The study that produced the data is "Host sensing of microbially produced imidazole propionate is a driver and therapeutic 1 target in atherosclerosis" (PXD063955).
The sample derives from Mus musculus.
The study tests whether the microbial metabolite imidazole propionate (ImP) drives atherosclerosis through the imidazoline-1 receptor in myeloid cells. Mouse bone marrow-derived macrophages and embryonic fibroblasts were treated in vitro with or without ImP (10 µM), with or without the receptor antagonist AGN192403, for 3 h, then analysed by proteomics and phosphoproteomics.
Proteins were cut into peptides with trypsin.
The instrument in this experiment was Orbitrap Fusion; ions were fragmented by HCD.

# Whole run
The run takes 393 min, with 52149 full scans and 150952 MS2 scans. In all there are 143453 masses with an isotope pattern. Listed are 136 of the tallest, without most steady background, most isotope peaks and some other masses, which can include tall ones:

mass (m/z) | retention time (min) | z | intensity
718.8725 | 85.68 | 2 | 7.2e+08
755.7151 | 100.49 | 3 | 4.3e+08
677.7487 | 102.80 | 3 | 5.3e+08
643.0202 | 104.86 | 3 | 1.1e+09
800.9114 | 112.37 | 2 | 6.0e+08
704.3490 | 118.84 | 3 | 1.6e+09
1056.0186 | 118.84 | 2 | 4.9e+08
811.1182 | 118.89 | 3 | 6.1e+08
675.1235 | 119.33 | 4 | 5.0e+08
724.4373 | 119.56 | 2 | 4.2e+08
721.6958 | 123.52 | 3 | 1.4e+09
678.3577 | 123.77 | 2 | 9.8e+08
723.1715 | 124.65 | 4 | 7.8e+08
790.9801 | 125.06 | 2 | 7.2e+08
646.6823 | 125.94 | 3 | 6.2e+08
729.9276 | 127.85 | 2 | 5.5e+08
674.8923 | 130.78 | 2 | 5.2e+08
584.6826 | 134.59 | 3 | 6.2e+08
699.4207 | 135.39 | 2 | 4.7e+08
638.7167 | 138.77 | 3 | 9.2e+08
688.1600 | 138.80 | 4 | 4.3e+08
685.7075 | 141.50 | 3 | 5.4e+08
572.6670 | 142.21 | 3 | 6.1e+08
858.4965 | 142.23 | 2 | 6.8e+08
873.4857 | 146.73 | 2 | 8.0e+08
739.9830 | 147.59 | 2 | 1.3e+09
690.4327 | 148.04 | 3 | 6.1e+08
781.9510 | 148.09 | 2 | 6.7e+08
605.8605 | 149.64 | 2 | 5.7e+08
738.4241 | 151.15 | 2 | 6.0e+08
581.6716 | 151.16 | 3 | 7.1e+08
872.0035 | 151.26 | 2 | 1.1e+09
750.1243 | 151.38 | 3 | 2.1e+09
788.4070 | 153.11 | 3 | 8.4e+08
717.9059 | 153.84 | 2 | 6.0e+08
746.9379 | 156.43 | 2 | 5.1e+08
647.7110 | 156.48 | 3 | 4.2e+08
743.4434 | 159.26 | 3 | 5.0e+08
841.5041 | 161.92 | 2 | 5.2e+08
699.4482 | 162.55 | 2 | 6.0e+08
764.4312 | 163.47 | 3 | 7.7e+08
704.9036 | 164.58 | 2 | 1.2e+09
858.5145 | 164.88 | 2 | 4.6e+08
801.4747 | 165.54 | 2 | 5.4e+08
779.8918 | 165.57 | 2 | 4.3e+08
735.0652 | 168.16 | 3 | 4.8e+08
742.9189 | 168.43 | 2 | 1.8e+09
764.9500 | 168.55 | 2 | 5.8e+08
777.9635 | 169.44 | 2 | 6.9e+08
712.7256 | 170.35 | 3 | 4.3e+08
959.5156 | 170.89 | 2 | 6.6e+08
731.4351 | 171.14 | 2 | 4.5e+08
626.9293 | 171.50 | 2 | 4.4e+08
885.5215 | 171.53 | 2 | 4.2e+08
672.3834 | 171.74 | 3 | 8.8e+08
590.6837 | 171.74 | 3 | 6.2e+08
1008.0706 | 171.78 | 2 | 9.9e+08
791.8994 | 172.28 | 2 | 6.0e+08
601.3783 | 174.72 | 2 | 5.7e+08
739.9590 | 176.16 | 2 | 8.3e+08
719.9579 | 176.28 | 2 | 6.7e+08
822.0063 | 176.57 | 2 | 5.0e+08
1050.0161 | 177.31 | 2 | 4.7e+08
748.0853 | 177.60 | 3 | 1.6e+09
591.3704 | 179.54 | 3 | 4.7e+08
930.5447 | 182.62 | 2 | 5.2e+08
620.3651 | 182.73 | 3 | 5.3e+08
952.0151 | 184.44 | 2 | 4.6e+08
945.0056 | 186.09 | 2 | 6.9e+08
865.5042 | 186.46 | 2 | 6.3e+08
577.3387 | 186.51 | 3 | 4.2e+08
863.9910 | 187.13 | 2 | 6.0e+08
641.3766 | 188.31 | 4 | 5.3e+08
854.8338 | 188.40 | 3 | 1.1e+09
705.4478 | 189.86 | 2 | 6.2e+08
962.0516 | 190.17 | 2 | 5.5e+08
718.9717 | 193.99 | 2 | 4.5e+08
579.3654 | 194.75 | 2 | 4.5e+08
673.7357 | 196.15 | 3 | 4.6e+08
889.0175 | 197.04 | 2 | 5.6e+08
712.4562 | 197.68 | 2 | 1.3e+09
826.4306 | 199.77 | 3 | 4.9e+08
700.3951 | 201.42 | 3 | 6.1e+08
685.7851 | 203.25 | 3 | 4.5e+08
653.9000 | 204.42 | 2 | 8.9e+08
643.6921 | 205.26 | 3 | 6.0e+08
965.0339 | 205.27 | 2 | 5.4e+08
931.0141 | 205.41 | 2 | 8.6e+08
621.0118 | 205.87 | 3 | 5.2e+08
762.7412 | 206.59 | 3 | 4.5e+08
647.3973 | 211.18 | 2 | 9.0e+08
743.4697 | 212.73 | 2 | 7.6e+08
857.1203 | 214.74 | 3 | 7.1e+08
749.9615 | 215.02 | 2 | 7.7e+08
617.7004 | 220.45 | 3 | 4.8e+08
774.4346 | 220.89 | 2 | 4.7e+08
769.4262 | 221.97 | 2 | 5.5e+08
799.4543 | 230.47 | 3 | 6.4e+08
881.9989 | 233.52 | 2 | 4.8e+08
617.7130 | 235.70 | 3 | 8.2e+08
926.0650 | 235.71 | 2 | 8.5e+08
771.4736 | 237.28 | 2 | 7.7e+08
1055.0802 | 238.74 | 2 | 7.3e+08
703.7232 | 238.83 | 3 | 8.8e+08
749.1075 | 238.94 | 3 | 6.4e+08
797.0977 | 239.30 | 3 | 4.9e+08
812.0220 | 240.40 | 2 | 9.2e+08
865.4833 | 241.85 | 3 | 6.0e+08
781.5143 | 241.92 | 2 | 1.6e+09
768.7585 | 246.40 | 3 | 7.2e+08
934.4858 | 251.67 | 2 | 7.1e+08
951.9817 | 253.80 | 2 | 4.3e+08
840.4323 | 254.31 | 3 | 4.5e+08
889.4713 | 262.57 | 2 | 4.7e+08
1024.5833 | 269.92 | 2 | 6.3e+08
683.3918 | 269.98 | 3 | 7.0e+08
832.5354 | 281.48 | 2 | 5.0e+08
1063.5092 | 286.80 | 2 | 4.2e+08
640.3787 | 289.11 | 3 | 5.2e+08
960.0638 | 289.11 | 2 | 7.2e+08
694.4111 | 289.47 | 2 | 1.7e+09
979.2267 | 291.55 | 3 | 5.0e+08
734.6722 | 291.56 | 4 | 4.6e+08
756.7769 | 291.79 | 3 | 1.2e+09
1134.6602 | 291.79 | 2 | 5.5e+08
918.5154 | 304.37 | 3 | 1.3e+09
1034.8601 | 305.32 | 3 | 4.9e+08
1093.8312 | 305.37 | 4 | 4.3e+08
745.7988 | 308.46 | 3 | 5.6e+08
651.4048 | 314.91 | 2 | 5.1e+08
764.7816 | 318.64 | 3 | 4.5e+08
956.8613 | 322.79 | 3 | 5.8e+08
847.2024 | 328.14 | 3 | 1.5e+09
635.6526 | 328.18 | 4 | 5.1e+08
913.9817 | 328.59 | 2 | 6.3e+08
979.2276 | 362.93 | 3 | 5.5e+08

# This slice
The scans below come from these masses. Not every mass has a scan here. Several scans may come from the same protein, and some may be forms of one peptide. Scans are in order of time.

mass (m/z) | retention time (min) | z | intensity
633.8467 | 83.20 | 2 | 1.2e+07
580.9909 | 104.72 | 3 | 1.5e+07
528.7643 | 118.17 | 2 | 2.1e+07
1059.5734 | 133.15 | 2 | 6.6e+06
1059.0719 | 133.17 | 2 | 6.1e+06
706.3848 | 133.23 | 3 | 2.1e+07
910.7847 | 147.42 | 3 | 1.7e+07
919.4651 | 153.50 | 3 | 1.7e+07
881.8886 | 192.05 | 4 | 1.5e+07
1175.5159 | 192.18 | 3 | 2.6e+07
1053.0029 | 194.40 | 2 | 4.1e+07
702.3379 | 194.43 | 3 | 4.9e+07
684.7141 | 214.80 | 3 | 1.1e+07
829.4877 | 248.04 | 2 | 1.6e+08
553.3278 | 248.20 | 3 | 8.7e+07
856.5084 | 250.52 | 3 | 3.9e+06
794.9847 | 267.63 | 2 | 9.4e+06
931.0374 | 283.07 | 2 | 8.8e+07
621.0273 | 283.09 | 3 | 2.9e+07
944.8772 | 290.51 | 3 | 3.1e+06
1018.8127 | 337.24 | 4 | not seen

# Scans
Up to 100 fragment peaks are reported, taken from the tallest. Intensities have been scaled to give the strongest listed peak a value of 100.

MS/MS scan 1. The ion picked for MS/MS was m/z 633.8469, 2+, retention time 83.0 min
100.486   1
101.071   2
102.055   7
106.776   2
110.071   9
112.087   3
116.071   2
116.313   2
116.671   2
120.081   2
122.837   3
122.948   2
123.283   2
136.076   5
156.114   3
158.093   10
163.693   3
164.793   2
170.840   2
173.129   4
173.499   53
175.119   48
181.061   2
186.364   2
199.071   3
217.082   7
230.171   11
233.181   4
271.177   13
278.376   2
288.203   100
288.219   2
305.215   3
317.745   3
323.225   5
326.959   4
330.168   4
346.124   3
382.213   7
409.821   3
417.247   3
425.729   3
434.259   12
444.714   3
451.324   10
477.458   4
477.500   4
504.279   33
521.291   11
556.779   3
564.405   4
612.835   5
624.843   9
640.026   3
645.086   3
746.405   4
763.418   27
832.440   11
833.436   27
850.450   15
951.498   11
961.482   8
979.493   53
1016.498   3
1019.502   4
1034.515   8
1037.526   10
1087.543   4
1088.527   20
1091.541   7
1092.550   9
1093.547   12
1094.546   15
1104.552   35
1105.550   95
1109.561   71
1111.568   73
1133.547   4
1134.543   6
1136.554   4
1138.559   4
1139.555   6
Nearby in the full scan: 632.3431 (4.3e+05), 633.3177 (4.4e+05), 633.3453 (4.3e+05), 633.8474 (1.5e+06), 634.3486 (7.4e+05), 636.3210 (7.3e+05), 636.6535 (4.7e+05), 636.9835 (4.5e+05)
Sequence: [TMTpro]-ESIESEIR (confidence 0.99)
Labelled peaks: imm E = 102.06 | imm R-NH3 = 112.09 | y1-NH3 = 158.09 | y1 = 175.12 | y2-NH3 = 271.18 | y2 = 288.20 | cleaved tag = 305.22 | int. SIE = 330.17 | int. ESE = 346.12 | y3 = 417.25 | b1 = 434.26 | y4 = 504.28 | b2 = 521.29 | prec-H2O^2 = 624.84 | y6 = 746.41 | b4 = 763.42 | b5-H2O = 832.44 | y7 = 833.44 | b5 = 850.45 | a6 = 951.50 | b6-H2O = 961.48 | b6 = 979.49

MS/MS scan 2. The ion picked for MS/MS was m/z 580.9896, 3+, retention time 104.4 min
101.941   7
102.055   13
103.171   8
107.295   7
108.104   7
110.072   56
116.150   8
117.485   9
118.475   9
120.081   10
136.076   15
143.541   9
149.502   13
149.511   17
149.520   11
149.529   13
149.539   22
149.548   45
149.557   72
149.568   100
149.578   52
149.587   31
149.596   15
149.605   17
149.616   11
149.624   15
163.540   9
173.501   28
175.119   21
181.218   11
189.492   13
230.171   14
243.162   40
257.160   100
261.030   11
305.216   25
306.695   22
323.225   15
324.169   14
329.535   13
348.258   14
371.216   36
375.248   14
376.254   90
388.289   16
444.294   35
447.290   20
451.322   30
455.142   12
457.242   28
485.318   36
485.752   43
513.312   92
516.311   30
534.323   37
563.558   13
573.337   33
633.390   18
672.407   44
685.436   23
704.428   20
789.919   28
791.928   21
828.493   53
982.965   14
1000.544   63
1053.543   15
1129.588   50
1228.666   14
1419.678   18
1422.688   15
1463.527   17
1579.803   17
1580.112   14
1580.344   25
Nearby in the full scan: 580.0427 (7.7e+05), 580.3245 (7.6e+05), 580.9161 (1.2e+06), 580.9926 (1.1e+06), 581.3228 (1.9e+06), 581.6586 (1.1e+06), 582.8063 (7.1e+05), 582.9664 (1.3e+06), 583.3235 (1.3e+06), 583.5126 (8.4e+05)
Sequence: [TMTpro]-AHVEGDGVVEGVIR (confidence 0.99)
Labelled peaks: imm E = 102.06 | imm H = 110.07 | y1 = 175.12 | b2^2 = 257.16 | cleaved tag = 305.22 | b3^2 = 306.70 | a1 = 348.26 | b4^2 = 371.22 | b1 = 376.25 | y4 = 444.29 | b6^2 = 457.24 | a2 = 485.32 | b7^2 = 485.75 | b2 = 513.31 | y5 = 573.34 | y6 = 672.41 | y8 = 828.49 | y10 = 1000.54 | y11 = 1129.59 | y12 = 1228.67

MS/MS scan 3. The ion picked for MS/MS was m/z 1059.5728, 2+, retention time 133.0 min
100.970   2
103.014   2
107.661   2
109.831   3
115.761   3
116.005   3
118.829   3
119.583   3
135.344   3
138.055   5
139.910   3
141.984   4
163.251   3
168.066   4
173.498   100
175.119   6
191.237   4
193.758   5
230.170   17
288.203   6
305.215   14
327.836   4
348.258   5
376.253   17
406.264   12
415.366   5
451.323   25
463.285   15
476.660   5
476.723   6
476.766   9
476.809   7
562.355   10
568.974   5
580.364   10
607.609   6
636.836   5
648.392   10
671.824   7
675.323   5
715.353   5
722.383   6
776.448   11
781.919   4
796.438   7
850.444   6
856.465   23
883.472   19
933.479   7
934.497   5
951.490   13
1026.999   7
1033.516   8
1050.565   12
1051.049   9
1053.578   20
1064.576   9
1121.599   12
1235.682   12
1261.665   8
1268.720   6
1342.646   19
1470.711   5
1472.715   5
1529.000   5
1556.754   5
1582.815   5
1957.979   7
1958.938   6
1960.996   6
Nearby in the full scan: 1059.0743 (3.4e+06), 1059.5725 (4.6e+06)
Sequence: [TMTpro]-ASVC[Carbamidomethyl]QTIGISSEEK[TMTpro] picked at isotope +1 (confidence 0.99)
Labelled peaks: cleaved tag = 305.22 | a1 = 348.26 | b1 = 376.25 | y1 = 451.32 | b2 = 463.29 | b3 = 562.36 | y2 = 580.36 | b4 = 722.38 | y4 = 796.44 | b5 = 850.44 | y5 = 883.47 | b6-H2O = 933.48 | b6 = 951.49 | prec-NH3^2 = 1050.57 | y7 = 1053.58 | b7 = 1064.58 | b8 = 1121.60

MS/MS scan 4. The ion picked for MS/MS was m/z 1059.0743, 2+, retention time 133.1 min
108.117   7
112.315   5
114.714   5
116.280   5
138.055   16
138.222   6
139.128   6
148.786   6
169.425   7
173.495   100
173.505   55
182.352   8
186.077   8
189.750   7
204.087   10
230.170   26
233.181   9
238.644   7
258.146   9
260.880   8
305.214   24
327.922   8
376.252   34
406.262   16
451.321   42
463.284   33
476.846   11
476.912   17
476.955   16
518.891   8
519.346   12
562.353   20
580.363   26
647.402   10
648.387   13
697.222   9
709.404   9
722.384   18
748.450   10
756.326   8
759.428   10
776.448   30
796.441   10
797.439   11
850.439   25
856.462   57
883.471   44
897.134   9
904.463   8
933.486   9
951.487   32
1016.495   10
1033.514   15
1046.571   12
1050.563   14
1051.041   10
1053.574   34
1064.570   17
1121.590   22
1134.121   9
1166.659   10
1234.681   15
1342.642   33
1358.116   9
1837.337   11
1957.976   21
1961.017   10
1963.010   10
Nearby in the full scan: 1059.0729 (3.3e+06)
Sequence: [TMTpro]-ASVC[Carbamidomethyl]QTIGISSEEK[TMTpro] (confidence 0.99)
Labelled peaks: int. GIS = 258.15 | cleaved tag = 305.21 | b1 = 376.25 | y1 = 451.32 | b2 = 463.28 | b3 = 562.35 | y2 = 580.36 | y3 = 709.40 | b4 = 722.38 | y4 = 796.44 | b5 = 850.44 | y5 = 883.47 | b6-H2O = 933.49 | b6 = 951.49 | b7-H2O = 1046.57 | prec-NH3^2 = 1050.56 | y7 = 1053.57 | b7 = 1064.57 | b8 = 1121.59 | y8 = 1166.66 | b9 = 1234.68

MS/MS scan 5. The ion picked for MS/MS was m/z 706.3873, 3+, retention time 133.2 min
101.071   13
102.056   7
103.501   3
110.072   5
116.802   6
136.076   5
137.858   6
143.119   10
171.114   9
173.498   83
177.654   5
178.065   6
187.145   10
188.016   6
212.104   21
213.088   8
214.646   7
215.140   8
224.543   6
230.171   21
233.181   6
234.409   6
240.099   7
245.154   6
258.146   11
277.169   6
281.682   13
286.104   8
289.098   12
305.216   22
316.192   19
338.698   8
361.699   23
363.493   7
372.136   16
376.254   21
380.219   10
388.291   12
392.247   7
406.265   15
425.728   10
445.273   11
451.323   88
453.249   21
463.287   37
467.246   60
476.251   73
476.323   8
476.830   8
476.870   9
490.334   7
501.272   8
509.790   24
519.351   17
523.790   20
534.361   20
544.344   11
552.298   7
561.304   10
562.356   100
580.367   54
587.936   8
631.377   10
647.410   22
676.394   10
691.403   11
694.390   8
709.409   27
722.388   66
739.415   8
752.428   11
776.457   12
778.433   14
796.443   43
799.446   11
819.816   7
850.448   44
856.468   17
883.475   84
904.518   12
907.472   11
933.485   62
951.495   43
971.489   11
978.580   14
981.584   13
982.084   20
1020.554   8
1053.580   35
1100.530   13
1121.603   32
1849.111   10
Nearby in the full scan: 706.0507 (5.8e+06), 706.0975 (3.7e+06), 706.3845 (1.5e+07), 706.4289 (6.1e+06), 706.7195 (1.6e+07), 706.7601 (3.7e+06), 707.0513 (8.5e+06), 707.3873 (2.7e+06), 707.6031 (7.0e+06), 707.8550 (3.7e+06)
Same neutral mass as scan 4, at another charge and at about the same time. The peaks in common include scan 4's b6, b8, y1, y2, y3, y4, y5 and y7.
Sequence: [TMTpro]-ASVC[Carbamidomethyl]QTIGISSEEK[TMTpro] (confidence 0.99)
Labelled peaks: imm Q = 101.07 | imm E = 102.06 | int. IG-CO = 143.12 | int. IG = 171.11 | int. TI-CO = 187.15 | int. TI = 215.14 | int. GIS = 258.15 | y2-H2O^2 = 281.68 | int. C[Carbamidomethyl]Q = 289.10 | cleaved tag = 305.22 | b1 = 376.25 | b2-H2O = 445.27 | y1 = 451.32 | b2 = 463.29 | a3 = 534.36 | b3-H2O = 544.34 | y12^3 = 552.30 | b3 = 562.36 | y2 = 580.37 | y3-H2O = 691.40 | a4 = 694.39 | y3 = 709.41 | b4 = 722.39 | y4-H2O = 778.43 | y4 = 796.44 | b5 = 850.45 | y5 = 883.48 | b6-H2O = 933.49 | b6 = 951.50 | y7 = 1053.58 | b8 = 1121.60

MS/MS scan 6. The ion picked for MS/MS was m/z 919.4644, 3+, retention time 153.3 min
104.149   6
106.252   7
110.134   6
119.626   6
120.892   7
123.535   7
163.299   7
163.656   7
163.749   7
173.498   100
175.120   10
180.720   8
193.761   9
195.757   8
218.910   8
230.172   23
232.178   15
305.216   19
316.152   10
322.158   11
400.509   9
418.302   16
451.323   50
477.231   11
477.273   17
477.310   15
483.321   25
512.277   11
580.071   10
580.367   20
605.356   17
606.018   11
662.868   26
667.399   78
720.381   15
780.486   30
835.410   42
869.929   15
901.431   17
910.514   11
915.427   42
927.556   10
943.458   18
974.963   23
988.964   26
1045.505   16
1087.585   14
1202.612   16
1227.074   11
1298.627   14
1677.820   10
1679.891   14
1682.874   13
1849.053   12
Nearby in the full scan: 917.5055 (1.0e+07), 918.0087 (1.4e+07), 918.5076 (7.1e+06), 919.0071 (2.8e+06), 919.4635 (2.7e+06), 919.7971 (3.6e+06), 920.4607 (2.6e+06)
Sequence: [TMTpro]-LK[TMTpro]DEDDDDDC[Carbamidomethyl]FISEK[TMTpro] (confidence 0.99)
Labelled peaks: cleaved tag = 305.22 | b1 = 418.30 | y1 = 451.32 | b3^2 = 483.32 | y2 = 580.37 | b5^2 = 605.36 | b6^2 = 662.87 | y3 = 667.40 | b7^2 = 720.38 | y4 = 780.49 | b9^2 = 835.41 | b10^2 = 915.43 | y5 = 927.56 | b11^2 = 988.96 | b12^2 = 1045.51 | y6 = 1087.59 | y7 = 1202.61

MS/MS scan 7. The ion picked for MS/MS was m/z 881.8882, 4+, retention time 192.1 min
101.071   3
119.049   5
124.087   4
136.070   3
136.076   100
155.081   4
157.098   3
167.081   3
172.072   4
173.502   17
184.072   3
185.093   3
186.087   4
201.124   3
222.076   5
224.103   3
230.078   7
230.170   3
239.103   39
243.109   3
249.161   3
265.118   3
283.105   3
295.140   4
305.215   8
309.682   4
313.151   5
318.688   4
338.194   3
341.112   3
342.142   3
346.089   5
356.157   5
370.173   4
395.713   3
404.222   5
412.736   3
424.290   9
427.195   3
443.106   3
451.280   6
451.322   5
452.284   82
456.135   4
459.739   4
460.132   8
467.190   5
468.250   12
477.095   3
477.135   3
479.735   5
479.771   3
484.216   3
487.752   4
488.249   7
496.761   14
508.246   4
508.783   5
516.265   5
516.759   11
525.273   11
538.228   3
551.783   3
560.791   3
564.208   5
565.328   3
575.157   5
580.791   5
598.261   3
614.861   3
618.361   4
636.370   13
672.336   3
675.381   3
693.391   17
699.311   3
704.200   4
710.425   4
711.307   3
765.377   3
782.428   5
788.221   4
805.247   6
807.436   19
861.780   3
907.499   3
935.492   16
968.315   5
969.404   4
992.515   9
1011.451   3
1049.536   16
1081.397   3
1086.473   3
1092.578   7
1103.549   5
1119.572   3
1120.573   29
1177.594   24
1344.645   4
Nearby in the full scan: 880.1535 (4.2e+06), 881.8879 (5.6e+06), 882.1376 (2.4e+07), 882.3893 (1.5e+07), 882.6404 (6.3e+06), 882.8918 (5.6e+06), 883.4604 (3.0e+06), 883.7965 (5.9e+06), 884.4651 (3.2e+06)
Sequence: [TMTpro]-FPSGNQGGAGPSQGSGGGTGGSVYTEDNDDDLYG (confidence 0.90)
Labelled peaks: imm Q = 101.07 | imm Y = 136.08 | int. GP = 155.08 | int. PS-CO = 157.10 | int. PS-H2O = 167.08 | int. GN = 172.07 | int. PS = 185.09 | int. QG = 186.09 | int. DN = 230.08 | y2 = 239.10 | int. NQ = 243.11 | int. YT = 265.12 | int. PSQ-H2O = 295.14 | cleaved tag = 305.22 | int. PSQ = 313.15 | int. DDD = 346.09 | int. PSGN = 356.16 | int. GPSQ = 370.17 | a1 = 424.29 | b1 = 452.28 | int. DNDD = 460.13 | int. PSGNQ = 484.22 | b3-H2O = 618.36 | b3 = 636.37 | b4-H2O = 675.38 | b4 = 693.39 | b5 = 807.44 | a6 = 907.50 | b6 = 935.49 | b7 = 992.52 | b8 = 1049.54 | a9 = 1092.58 | b9-NH3 = 1103.55 | b9 = 1120.57 | b10 = 1177.59 | b12-NH3 = 1344.65

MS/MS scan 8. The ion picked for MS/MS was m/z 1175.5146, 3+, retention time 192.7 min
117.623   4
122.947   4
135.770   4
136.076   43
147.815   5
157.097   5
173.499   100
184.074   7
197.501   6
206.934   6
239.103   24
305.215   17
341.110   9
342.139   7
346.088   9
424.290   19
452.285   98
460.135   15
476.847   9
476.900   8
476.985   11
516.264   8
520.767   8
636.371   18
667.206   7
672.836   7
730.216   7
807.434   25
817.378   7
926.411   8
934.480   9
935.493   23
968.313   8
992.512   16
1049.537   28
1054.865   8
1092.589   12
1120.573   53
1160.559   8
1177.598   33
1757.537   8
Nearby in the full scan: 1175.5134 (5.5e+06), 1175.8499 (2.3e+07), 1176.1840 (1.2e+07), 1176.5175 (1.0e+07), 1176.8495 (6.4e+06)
Same neutral mass as scan 7, in a different charge state. The peaks in common include that scan's b3, b5, b6, b7, b8, b9, b10 and y2.
Sequence: [TMTpro]-FPSGNQGGAGPSQGSGGGTGGSVYTEDNDDDLYG (confidence 0.90)
Labelled peaks: imm Y = 136.08 | y2 = 239.10 | cleaved tag = 305.22 | int. DDD = 346.09 | a1 = 424.29 | b1 = 452.29 | int. DNDD = 460.14 | b3 = 636.37 | b5 = 807.43 | b6 = 935.49 | b7 = 992.51 | b8 = 1049.54 | b9 = 1120.57 | b10-NH3 = 1160.56 | b10 = 1177.60

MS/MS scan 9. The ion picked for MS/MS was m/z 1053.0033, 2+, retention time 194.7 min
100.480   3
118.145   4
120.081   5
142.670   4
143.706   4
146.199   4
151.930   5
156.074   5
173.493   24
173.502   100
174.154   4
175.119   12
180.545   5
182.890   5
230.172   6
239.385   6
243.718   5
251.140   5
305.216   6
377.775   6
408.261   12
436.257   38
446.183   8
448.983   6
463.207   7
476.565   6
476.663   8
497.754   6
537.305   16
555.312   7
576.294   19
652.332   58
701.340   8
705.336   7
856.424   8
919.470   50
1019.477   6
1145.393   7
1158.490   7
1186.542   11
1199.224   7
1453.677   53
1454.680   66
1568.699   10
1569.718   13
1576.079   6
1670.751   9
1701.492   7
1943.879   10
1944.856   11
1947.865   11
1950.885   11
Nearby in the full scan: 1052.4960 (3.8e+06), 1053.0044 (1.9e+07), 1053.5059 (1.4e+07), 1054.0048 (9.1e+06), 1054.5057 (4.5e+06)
Sequence: [TMTpro]-MTN[Deamidated]GFSGADLTEIC[Carbamidomethyl]QR (confidence 0.99)
Labelled peaks: imm F = 120.08 | y1 = 175.12 | cleaved tag = 305.22 | a1 = 408.26 | b1 = 436.26 | y3-NH3 = 446.18 | y3 = 463.21 | b2 = 537.31 | y4 = 576.29 | b3 = 652.33 | y5 = 705.34 | b5 = 856.42 | y7 = 919.47 | b9 = 1186.54 | y13 = 1453.68 | y13 M+1 = 1454.68 | y14 = 1568.70

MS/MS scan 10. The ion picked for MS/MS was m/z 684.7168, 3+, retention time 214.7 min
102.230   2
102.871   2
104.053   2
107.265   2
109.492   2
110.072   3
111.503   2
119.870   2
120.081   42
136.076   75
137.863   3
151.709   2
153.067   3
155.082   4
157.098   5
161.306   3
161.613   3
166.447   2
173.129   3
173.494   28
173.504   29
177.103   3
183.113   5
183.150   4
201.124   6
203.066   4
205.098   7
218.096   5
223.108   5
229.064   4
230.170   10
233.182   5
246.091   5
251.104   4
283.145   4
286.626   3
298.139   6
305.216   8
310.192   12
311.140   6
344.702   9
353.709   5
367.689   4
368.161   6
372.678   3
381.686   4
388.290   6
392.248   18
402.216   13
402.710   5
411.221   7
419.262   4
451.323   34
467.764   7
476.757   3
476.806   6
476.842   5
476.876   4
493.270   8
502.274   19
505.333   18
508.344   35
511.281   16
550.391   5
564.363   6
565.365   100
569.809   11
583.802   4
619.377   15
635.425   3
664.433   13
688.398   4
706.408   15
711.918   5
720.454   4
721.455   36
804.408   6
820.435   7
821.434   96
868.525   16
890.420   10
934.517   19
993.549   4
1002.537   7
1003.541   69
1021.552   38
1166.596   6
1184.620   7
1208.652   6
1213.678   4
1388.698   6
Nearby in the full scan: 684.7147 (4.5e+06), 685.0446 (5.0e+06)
Sequence: [TMTpro]-SLNSDISYFGVGGK[TMTpro] (confidence 0.99)
Labelled peaks: imm F = 120.08 | imm Y = 136.08 | int. GV = 157.10 | int. IS-CO = 173.13 | int. FG-CO = 177.10 | int. IS-H2O = 183.11 | int. IS = 201.12 | int. SD = 203.07 | int. FG = 205.10 | int. SY-CO = 223.11 | int. SY = 251.10 | int. YF-CO = 283.15 | cleaved tag = 305.22 | int. YF = 311.14 | int. YFG = 368.16 | b1 = 392.25 | y1 = 451.32 | b2 = 505.33 | y2 = 508.34 | y3 = 565.37 | b3 = 619.38 | y4 = 664.43 | b4-H2O = 688.40 | b4 = 706.41 | y5 = 721.46 | b5-NH3 = 804.41 | b5 = 821.43 | y6 = 868.53 | b6 = 934.52 | b7-H2O = 1003.54 | b7 = 1021.55 | b8-H2O = 1166.60 | b8 = 1184.62 | b10 = 1388.70

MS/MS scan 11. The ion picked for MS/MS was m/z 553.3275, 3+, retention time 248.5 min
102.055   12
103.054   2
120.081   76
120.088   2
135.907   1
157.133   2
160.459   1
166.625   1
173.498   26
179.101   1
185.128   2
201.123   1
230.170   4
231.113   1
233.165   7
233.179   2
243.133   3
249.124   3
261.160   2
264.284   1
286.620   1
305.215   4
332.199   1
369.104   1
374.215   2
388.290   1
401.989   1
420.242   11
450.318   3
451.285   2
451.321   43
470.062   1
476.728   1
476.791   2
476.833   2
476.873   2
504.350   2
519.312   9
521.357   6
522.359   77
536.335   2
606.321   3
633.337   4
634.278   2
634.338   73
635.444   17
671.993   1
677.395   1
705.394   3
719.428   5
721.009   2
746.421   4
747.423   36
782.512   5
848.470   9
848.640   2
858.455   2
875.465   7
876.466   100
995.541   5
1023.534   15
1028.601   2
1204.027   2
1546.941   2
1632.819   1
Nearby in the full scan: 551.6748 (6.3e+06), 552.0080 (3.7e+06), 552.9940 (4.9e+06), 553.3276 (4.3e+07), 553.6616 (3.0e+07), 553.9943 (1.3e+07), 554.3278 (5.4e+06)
Sequence: [TMTpro]-DVDLEFLAK[TMTpro] (confidence 0.99)
Labelled peaks: imm E = 102.06 | imm F = 120.08 | int. LA-CO = 157.13 | int. LA = 185.13 | int. FL-CO = 233.17 | int. LE = 243.13 | int. FL = 261.16 | cleaved tag = 305.22 | int. FLA = 332.20 | b1 = 420.24 | y1 = 451.32 | y2-H2O = 504.35 | b2 = 519.31 | y2 = 522.36 | b3 = 634.34 | y3 = 635.44 | a4 = 719.43 | b4 = 747.42 | y4 = 782.51 | a5 = 848.47 | b5-H2O = 858.46 | b5 = 876.47 | a6 = 995.54 | b6 = 1023.53

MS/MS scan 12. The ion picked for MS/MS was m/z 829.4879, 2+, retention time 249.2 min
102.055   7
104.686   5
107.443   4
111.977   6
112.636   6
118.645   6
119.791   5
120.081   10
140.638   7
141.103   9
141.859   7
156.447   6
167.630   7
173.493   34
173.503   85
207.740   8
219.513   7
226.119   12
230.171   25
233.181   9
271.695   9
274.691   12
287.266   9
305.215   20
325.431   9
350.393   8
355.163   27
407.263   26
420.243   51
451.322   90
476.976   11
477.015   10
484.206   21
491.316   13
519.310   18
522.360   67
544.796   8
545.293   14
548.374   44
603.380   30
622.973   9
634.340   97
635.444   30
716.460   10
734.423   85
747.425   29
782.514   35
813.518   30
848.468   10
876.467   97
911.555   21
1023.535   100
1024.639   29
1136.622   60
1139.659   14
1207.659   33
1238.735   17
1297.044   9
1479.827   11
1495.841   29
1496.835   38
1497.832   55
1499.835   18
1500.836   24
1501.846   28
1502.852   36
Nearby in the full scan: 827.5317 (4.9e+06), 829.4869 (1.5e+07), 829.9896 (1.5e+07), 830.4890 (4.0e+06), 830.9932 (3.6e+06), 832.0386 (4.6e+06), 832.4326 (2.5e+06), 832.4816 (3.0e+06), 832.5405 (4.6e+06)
Same neutral mass as scan 11, at another charge. The peaks in common include that scan's b3, b4, b5, b6, y1, y2, y3 and y4.
Sequence: [TMTpro]-DVDLEFLAK[TMTpro] (confidence 0.99)
Labelled peaks: imm E = 102.06 | imm F = 120.08 | cleaved tag = 305.22 | b1 = 420.24 | y1 = 451.32 | a2 = 491.32 | b2 = 519.31 | y2 = 522.36 | b3 = 634.34 | y3 = 635.44 | b4 = 747.43 | y4 = 782.51 | a5 = 848.47 | b5 = 876.47 | y5 = 911.56 | b6 = 1023.54 | y6 = 1024.64 | b7 = 1136.62 | y7 = 1139.66 | b8 = 1207.66 | y8 = 1238.74

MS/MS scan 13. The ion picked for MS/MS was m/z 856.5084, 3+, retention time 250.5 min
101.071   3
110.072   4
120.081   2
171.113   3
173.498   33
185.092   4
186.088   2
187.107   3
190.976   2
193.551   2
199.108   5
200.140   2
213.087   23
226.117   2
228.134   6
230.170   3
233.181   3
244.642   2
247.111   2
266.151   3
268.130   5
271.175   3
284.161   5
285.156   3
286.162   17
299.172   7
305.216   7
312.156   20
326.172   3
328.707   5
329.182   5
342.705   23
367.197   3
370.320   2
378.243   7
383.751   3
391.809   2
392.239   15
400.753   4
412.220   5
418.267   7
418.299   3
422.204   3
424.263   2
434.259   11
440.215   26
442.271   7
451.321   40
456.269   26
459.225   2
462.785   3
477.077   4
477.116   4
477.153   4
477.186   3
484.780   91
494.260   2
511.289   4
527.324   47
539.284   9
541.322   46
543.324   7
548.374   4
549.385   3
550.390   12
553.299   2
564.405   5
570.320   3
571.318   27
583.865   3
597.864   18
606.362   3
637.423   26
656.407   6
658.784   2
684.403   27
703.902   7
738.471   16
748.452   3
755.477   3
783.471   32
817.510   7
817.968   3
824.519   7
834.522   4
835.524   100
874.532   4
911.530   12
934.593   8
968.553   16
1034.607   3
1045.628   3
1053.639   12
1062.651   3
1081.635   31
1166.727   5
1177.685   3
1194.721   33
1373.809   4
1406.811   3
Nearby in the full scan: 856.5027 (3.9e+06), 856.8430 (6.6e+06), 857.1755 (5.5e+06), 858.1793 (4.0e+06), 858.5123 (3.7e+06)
Sequence: [TMTpro]-EHLVQGLLPDVQVPTSVK[TMTpro] (confidence 0.99)
Labelled peaks: imm Q = 101.07 | imm H = 110.07 | int. GL = 171.11 | int. PD-CO = 185.09 | int. QG = 186.09 | int. SV = 187.11 | int. PT = 199.11 | int. VQ-CO = 200.14 | int. PD = 213.09 | int. VQ = 228.13 | int. VQG = 285.16 | b2^2 = 286.16 | int. QGL = 299.17 | cleaved tag = 305.22 | int. PDV = 312.16 | int. LPD = 326.17 | b3^2 = 342.71 | b4^2 = 392.24 | y5^2 = 418.27 | b1 = 434.26 | int. PDVQ = 440.22 | y1 = 451.32 | b5^2 = 456.27 | b6^2 = 484.78 | int. PDVQV = 539.28 | b7^2 = 541.32 | a2 = 543.32 | y2 = 550.39 | b2 = 571.32 | b8^2 = 597.86 | y3 = 637.42 | a3 = 656.41 | b3 = 684.40 | b10^2 = 703.90 | y4 = 738.47 | a4 = 755.48 | b4 = 783.47 | y5-H2O = 817.51 | y5 = 835.52 | b5 = 911.53 | y6 = 934.59 | b6 = 968.55 | y7-NH3 = 1045.63 | a7 = 1053.64 | y7 = 1062.65 | b7 = 1081.64 | a8 = 1166.73 | b8-NH3 = 1177.69 | b8 = 1194.72 | y10 = 1373.81 | b10 = 1406.81

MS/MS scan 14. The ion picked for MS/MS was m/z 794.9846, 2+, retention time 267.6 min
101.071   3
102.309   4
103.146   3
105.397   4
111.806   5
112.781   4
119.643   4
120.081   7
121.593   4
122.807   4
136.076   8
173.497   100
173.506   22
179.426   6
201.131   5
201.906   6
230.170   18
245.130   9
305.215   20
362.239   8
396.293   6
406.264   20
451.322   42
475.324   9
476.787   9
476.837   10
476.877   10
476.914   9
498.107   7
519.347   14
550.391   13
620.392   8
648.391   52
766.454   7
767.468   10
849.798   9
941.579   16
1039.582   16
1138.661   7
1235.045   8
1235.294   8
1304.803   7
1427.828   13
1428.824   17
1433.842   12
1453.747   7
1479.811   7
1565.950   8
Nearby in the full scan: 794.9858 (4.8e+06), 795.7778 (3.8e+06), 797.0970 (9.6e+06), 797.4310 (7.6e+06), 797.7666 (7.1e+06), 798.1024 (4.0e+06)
Sequence: [TMTpro]-TLEFPFVK[TMTpro] (confidence 0.98)
Labelled peaks: imm F = 120.08 | cleaved tag = 305.22 | b1 = 406.26 | y1 = 451.32 | b2 = 519.35 | y2 = 550.39 | a3 = 620.39 | b3 = 648.39 | y5 = 941.58 | b6 = 1039.58 | b7 = 1138.66

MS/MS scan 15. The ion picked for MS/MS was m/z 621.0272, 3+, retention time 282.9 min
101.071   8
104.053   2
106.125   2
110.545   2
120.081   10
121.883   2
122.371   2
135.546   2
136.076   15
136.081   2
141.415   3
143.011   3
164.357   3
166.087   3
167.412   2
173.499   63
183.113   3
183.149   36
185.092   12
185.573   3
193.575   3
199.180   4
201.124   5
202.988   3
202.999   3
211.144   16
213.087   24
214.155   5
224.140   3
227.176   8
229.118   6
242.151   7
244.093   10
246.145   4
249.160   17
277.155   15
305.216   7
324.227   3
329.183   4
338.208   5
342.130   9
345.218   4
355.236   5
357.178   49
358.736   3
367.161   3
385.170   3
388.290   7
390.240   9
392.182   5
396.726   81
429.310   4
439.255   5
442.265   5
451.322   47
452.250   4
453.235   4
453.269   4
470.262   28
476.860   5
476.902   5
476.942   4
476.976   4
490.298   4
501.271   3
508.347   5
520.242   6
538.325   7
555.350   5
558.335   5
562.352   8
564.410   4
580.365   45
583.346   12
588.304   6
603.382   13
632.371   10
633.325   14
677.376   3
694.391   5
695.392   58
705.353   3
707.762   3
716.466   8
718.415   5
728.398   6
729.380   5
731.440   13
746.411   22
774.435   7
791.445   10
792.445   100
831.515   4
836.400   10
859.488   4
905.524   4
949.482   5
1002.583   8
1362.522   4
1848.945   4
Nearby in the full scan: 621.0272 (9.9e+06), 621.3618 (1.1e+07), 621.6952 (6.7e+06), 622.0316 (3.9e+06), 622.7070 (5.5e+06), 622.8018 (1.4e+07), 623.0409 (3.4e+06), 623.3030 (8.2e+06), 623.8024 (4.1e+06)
Sequence: LDQLIYIPLPDEK[TMTpro] (confidence 0.99)
Labelled peaks: imm Q = 101.07 | imm Y = 136.08 | int. IP-CO = 183.15 | int. PD-CO = 185.09 | int. LI-CO = 199.18 | a2 = 201.12 | int. IP = 211.14 | int. PD = 213.09 | int. QL-CO = 214.16 | int. LI = 227.18 | b2 = 229.12 | int. QL = 242.15 | int. DQ = 244.09 | int. IY-CO = 249.16 | int. IY = 277.16 | cleaved tag = 305.22 | int. IPL = 324.23 | a3 = 329.18 | int. PDE = 342.13 | int. QLI = 355.24 | b3 = 357.18 | int. LIY = 390.24 | y4^2 = 396.73 | a4 = 442.27 | y1 = 451.32 | b4-H2O = 452.25 | b4-NH3 = 453.24 | y5^2 = 453.27 | b4 = 470.26 | a5 = 555.35 | y7^2 = 558.34 | y2-H2O = 562.35 | y2 = 580.37 | b5 = 583.35 | y3-H2O = 677.38 | y3 = 695.39 | a6 = 718.42 | b6-H2O = 728.40 | b6-NH3 = 729.38 | b6 = 746.41 | y4-H2O = 774.44 | y4 = 792.45 | b7 = 859.49 | y5 = 905.52 | y6 = 1002.58

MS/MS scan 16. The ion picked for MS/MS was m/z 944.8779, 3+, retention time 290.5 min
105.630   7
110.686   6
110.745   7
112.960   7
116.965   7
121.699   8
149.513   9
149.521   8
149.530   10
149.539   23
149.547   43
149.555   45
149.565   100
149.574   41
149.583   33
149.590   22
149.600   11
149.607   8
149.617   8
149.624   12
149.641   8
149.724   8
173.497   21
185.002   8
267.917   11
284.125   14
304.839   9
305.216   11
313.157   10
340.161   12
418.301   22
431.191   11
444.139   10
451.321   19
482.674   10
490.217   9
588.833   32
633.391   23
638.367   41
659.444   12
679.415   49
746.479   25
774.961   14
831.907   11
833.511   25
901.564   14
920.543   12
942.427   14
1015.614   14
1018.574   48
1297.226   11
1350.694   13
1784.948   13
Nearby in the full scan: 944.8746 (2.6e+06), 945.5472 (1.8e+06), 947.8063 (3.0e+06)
Sequence: [TMTpro]-TNILSSQQVIVDVLPNQPMK[TMTpro] (confidence 0.90)
Labelled peaks: cleaved tag = 305.22 | int. SSQQ = 431.19 | y1 = 451.32 | b3 = 633.39 | y3 = 679.42 | b4 = 746.48 | b5 = 833.51 | b6 = 920.54 | y6 = 1018.57

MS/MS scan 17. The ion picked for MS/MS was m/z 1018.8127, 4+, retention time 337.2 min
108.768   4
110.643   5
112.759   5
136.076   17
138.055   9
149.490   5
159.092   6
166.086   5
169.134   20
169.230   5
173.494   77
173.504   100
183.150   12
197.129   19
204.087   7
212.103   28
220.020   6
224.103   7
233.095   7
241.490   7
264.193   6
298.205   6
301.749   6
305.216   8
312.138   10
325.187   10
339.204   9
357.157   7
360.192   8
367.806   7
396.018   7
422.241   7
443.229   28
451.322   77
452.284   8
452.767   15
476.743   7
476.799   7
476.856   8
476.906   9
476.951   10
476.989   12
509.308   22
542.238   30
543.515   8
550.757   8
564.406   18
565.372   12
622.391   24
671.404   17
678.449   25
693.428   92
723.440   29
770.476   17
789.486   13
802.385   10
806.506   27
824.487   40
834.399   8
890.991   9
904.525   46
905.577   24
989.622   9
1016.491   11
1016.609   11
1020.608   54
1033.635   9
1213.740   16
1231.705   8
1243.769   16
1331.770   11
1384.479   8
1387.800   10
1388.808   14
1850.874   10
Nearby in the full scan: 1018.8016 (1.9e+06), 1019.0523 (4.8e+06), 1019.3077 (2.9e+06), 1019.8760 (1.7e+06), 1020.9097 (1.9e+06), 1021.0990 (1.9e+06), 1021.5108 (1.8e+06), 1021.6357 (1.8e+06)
Sequence: [TMTpro]-FLGAPNLPVYTVDC[Carbamidomethyl]SSSGTSILTGSPIQVQNIK[TMTpro] (confidence 0.90)
Labelled peaks: imm Y = 136.08 | cleaved tag = 305.22 | int. PNL = 325.19 | int. PIQ = 339.20 | int. PVY = 360.19 | int. PNLP = 422.24 | y1 = 451.32 | b1 = 452.28 | y2 = 564.41 | b2 = 565.37 | b3 = 622.39 | y3 = 678.45 | b4 = 693.43 | y4-NH3 = 789.49 | y4 = 806.51 | b6 = 904.53 | y5 = 905.58 | y6-NH3 = 1016.61 | y6 = 1033.64 | b9 = 1213.74 | y8 = 1243.77

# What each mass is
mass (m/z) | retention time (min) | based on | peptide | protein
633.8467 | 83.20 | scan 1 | [TMTpro]-ESIESEIR | Vcp
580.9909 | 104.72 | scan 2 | [TMTpro]-AHVEGDGVVEGVIR | Smchd1
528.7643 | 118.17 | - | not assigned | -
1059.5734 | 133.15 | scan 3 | [TMTpro]-ASVC[Carbamidomethyl]QTIGISSEEK[TMTpro] picked at isotope +1 | Smchd1
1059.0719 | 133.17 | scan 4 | [TMTpro]-ASVC[Carbamidomethyl]QTIGISSEEK[TMTpro] | Smchd1
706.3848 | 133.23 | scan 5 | [TMTpro]-ASVC[Carbamidomethyl]QTIGISSEEK[TMTpro] | Smchd1
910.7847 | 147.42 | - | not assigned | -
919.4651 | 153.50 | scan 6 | [TMTpro]-LK[TMTpro]DEDDDDDC[Carbamidomethyl]FISEK[TMTpro] | Smchd1
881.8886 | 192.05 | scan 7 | [TMTpro]-FPSGNQGGAGPSQGSGGGTGGSVYTEDNDDDLYG | Vcp
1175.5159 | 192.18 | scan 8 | [TMTpro]-FPSGNQGGAGPSQGSGGGTGGSVYTEDNDDDLYG | Vcp
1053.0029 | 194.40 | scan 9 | [TMTpro]-MTN[Deamidated]GFSGADLTEIC[Carbamidomethyl]QR | Vcp
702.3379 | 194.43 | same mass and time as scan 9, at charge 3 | [TMTpro]-MTN[Deamidated]GFSGADLTEIC[Carbamidomethyl]QR | Vcp
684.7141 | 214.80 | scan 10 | [TMTpro]-SLNSDISYFGVGGK[TMTpro] | Smchd1
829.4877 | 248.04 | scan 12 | [TMTpro]-DVDLEFLAK[TMTpro] | Vcp
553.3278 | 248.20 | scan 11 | [TMTpro]-DVDLEFLAK[TMTpro] | Vcp
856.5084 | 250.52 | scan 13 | [TMTpro]-EHLVQGLLPDVQVPTSVK[TMTpro] | Smchd1
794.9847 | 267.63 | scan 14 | [TMTpro]-TLEFPFVK[TMTpro] | Smchd1
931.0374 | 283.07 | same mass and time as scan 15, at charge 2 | LDQLIYIPLPDEK[TMTpro] | Vcp
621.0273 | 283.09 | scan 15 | LDQLIYIPLPDEK[TMTpro] | Vcp
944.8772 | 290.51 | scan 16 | [TMTpro]-TNILSSQQVIVDVLPNQPMK[TMTpro] | Smchd1
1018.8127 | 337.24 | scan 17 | [TMTpro]-FLGAPNLPVYTVDC[Carbamidomethyl]SSSGTSILTGSPIQVQNIK[TMTpro] | Smchd1

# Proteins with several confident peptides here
- Scans 1, 7, 8, 9, 11, 12 and 15: 5 peptides of Transitional endoplasmic reticulum ATPase (Vcp, Q01853). These scans cover residues 639-651, 669-693, 701-708 and 773-806 of its 806 residues.
- Scans 2, 3, 4, 5, 6, 10, 13, 14, 16 and 17: 8 peptides of Structural maintenance of chromosomes flexible hinge domain-containing protein 1 (Smchd1, Q6P5D8). These scans cover residues 58-71, 227-240, 415-428, 449-463, 972-1004, 1103-1120, 1472-1491 and 1561-1568 of its 2007 residues.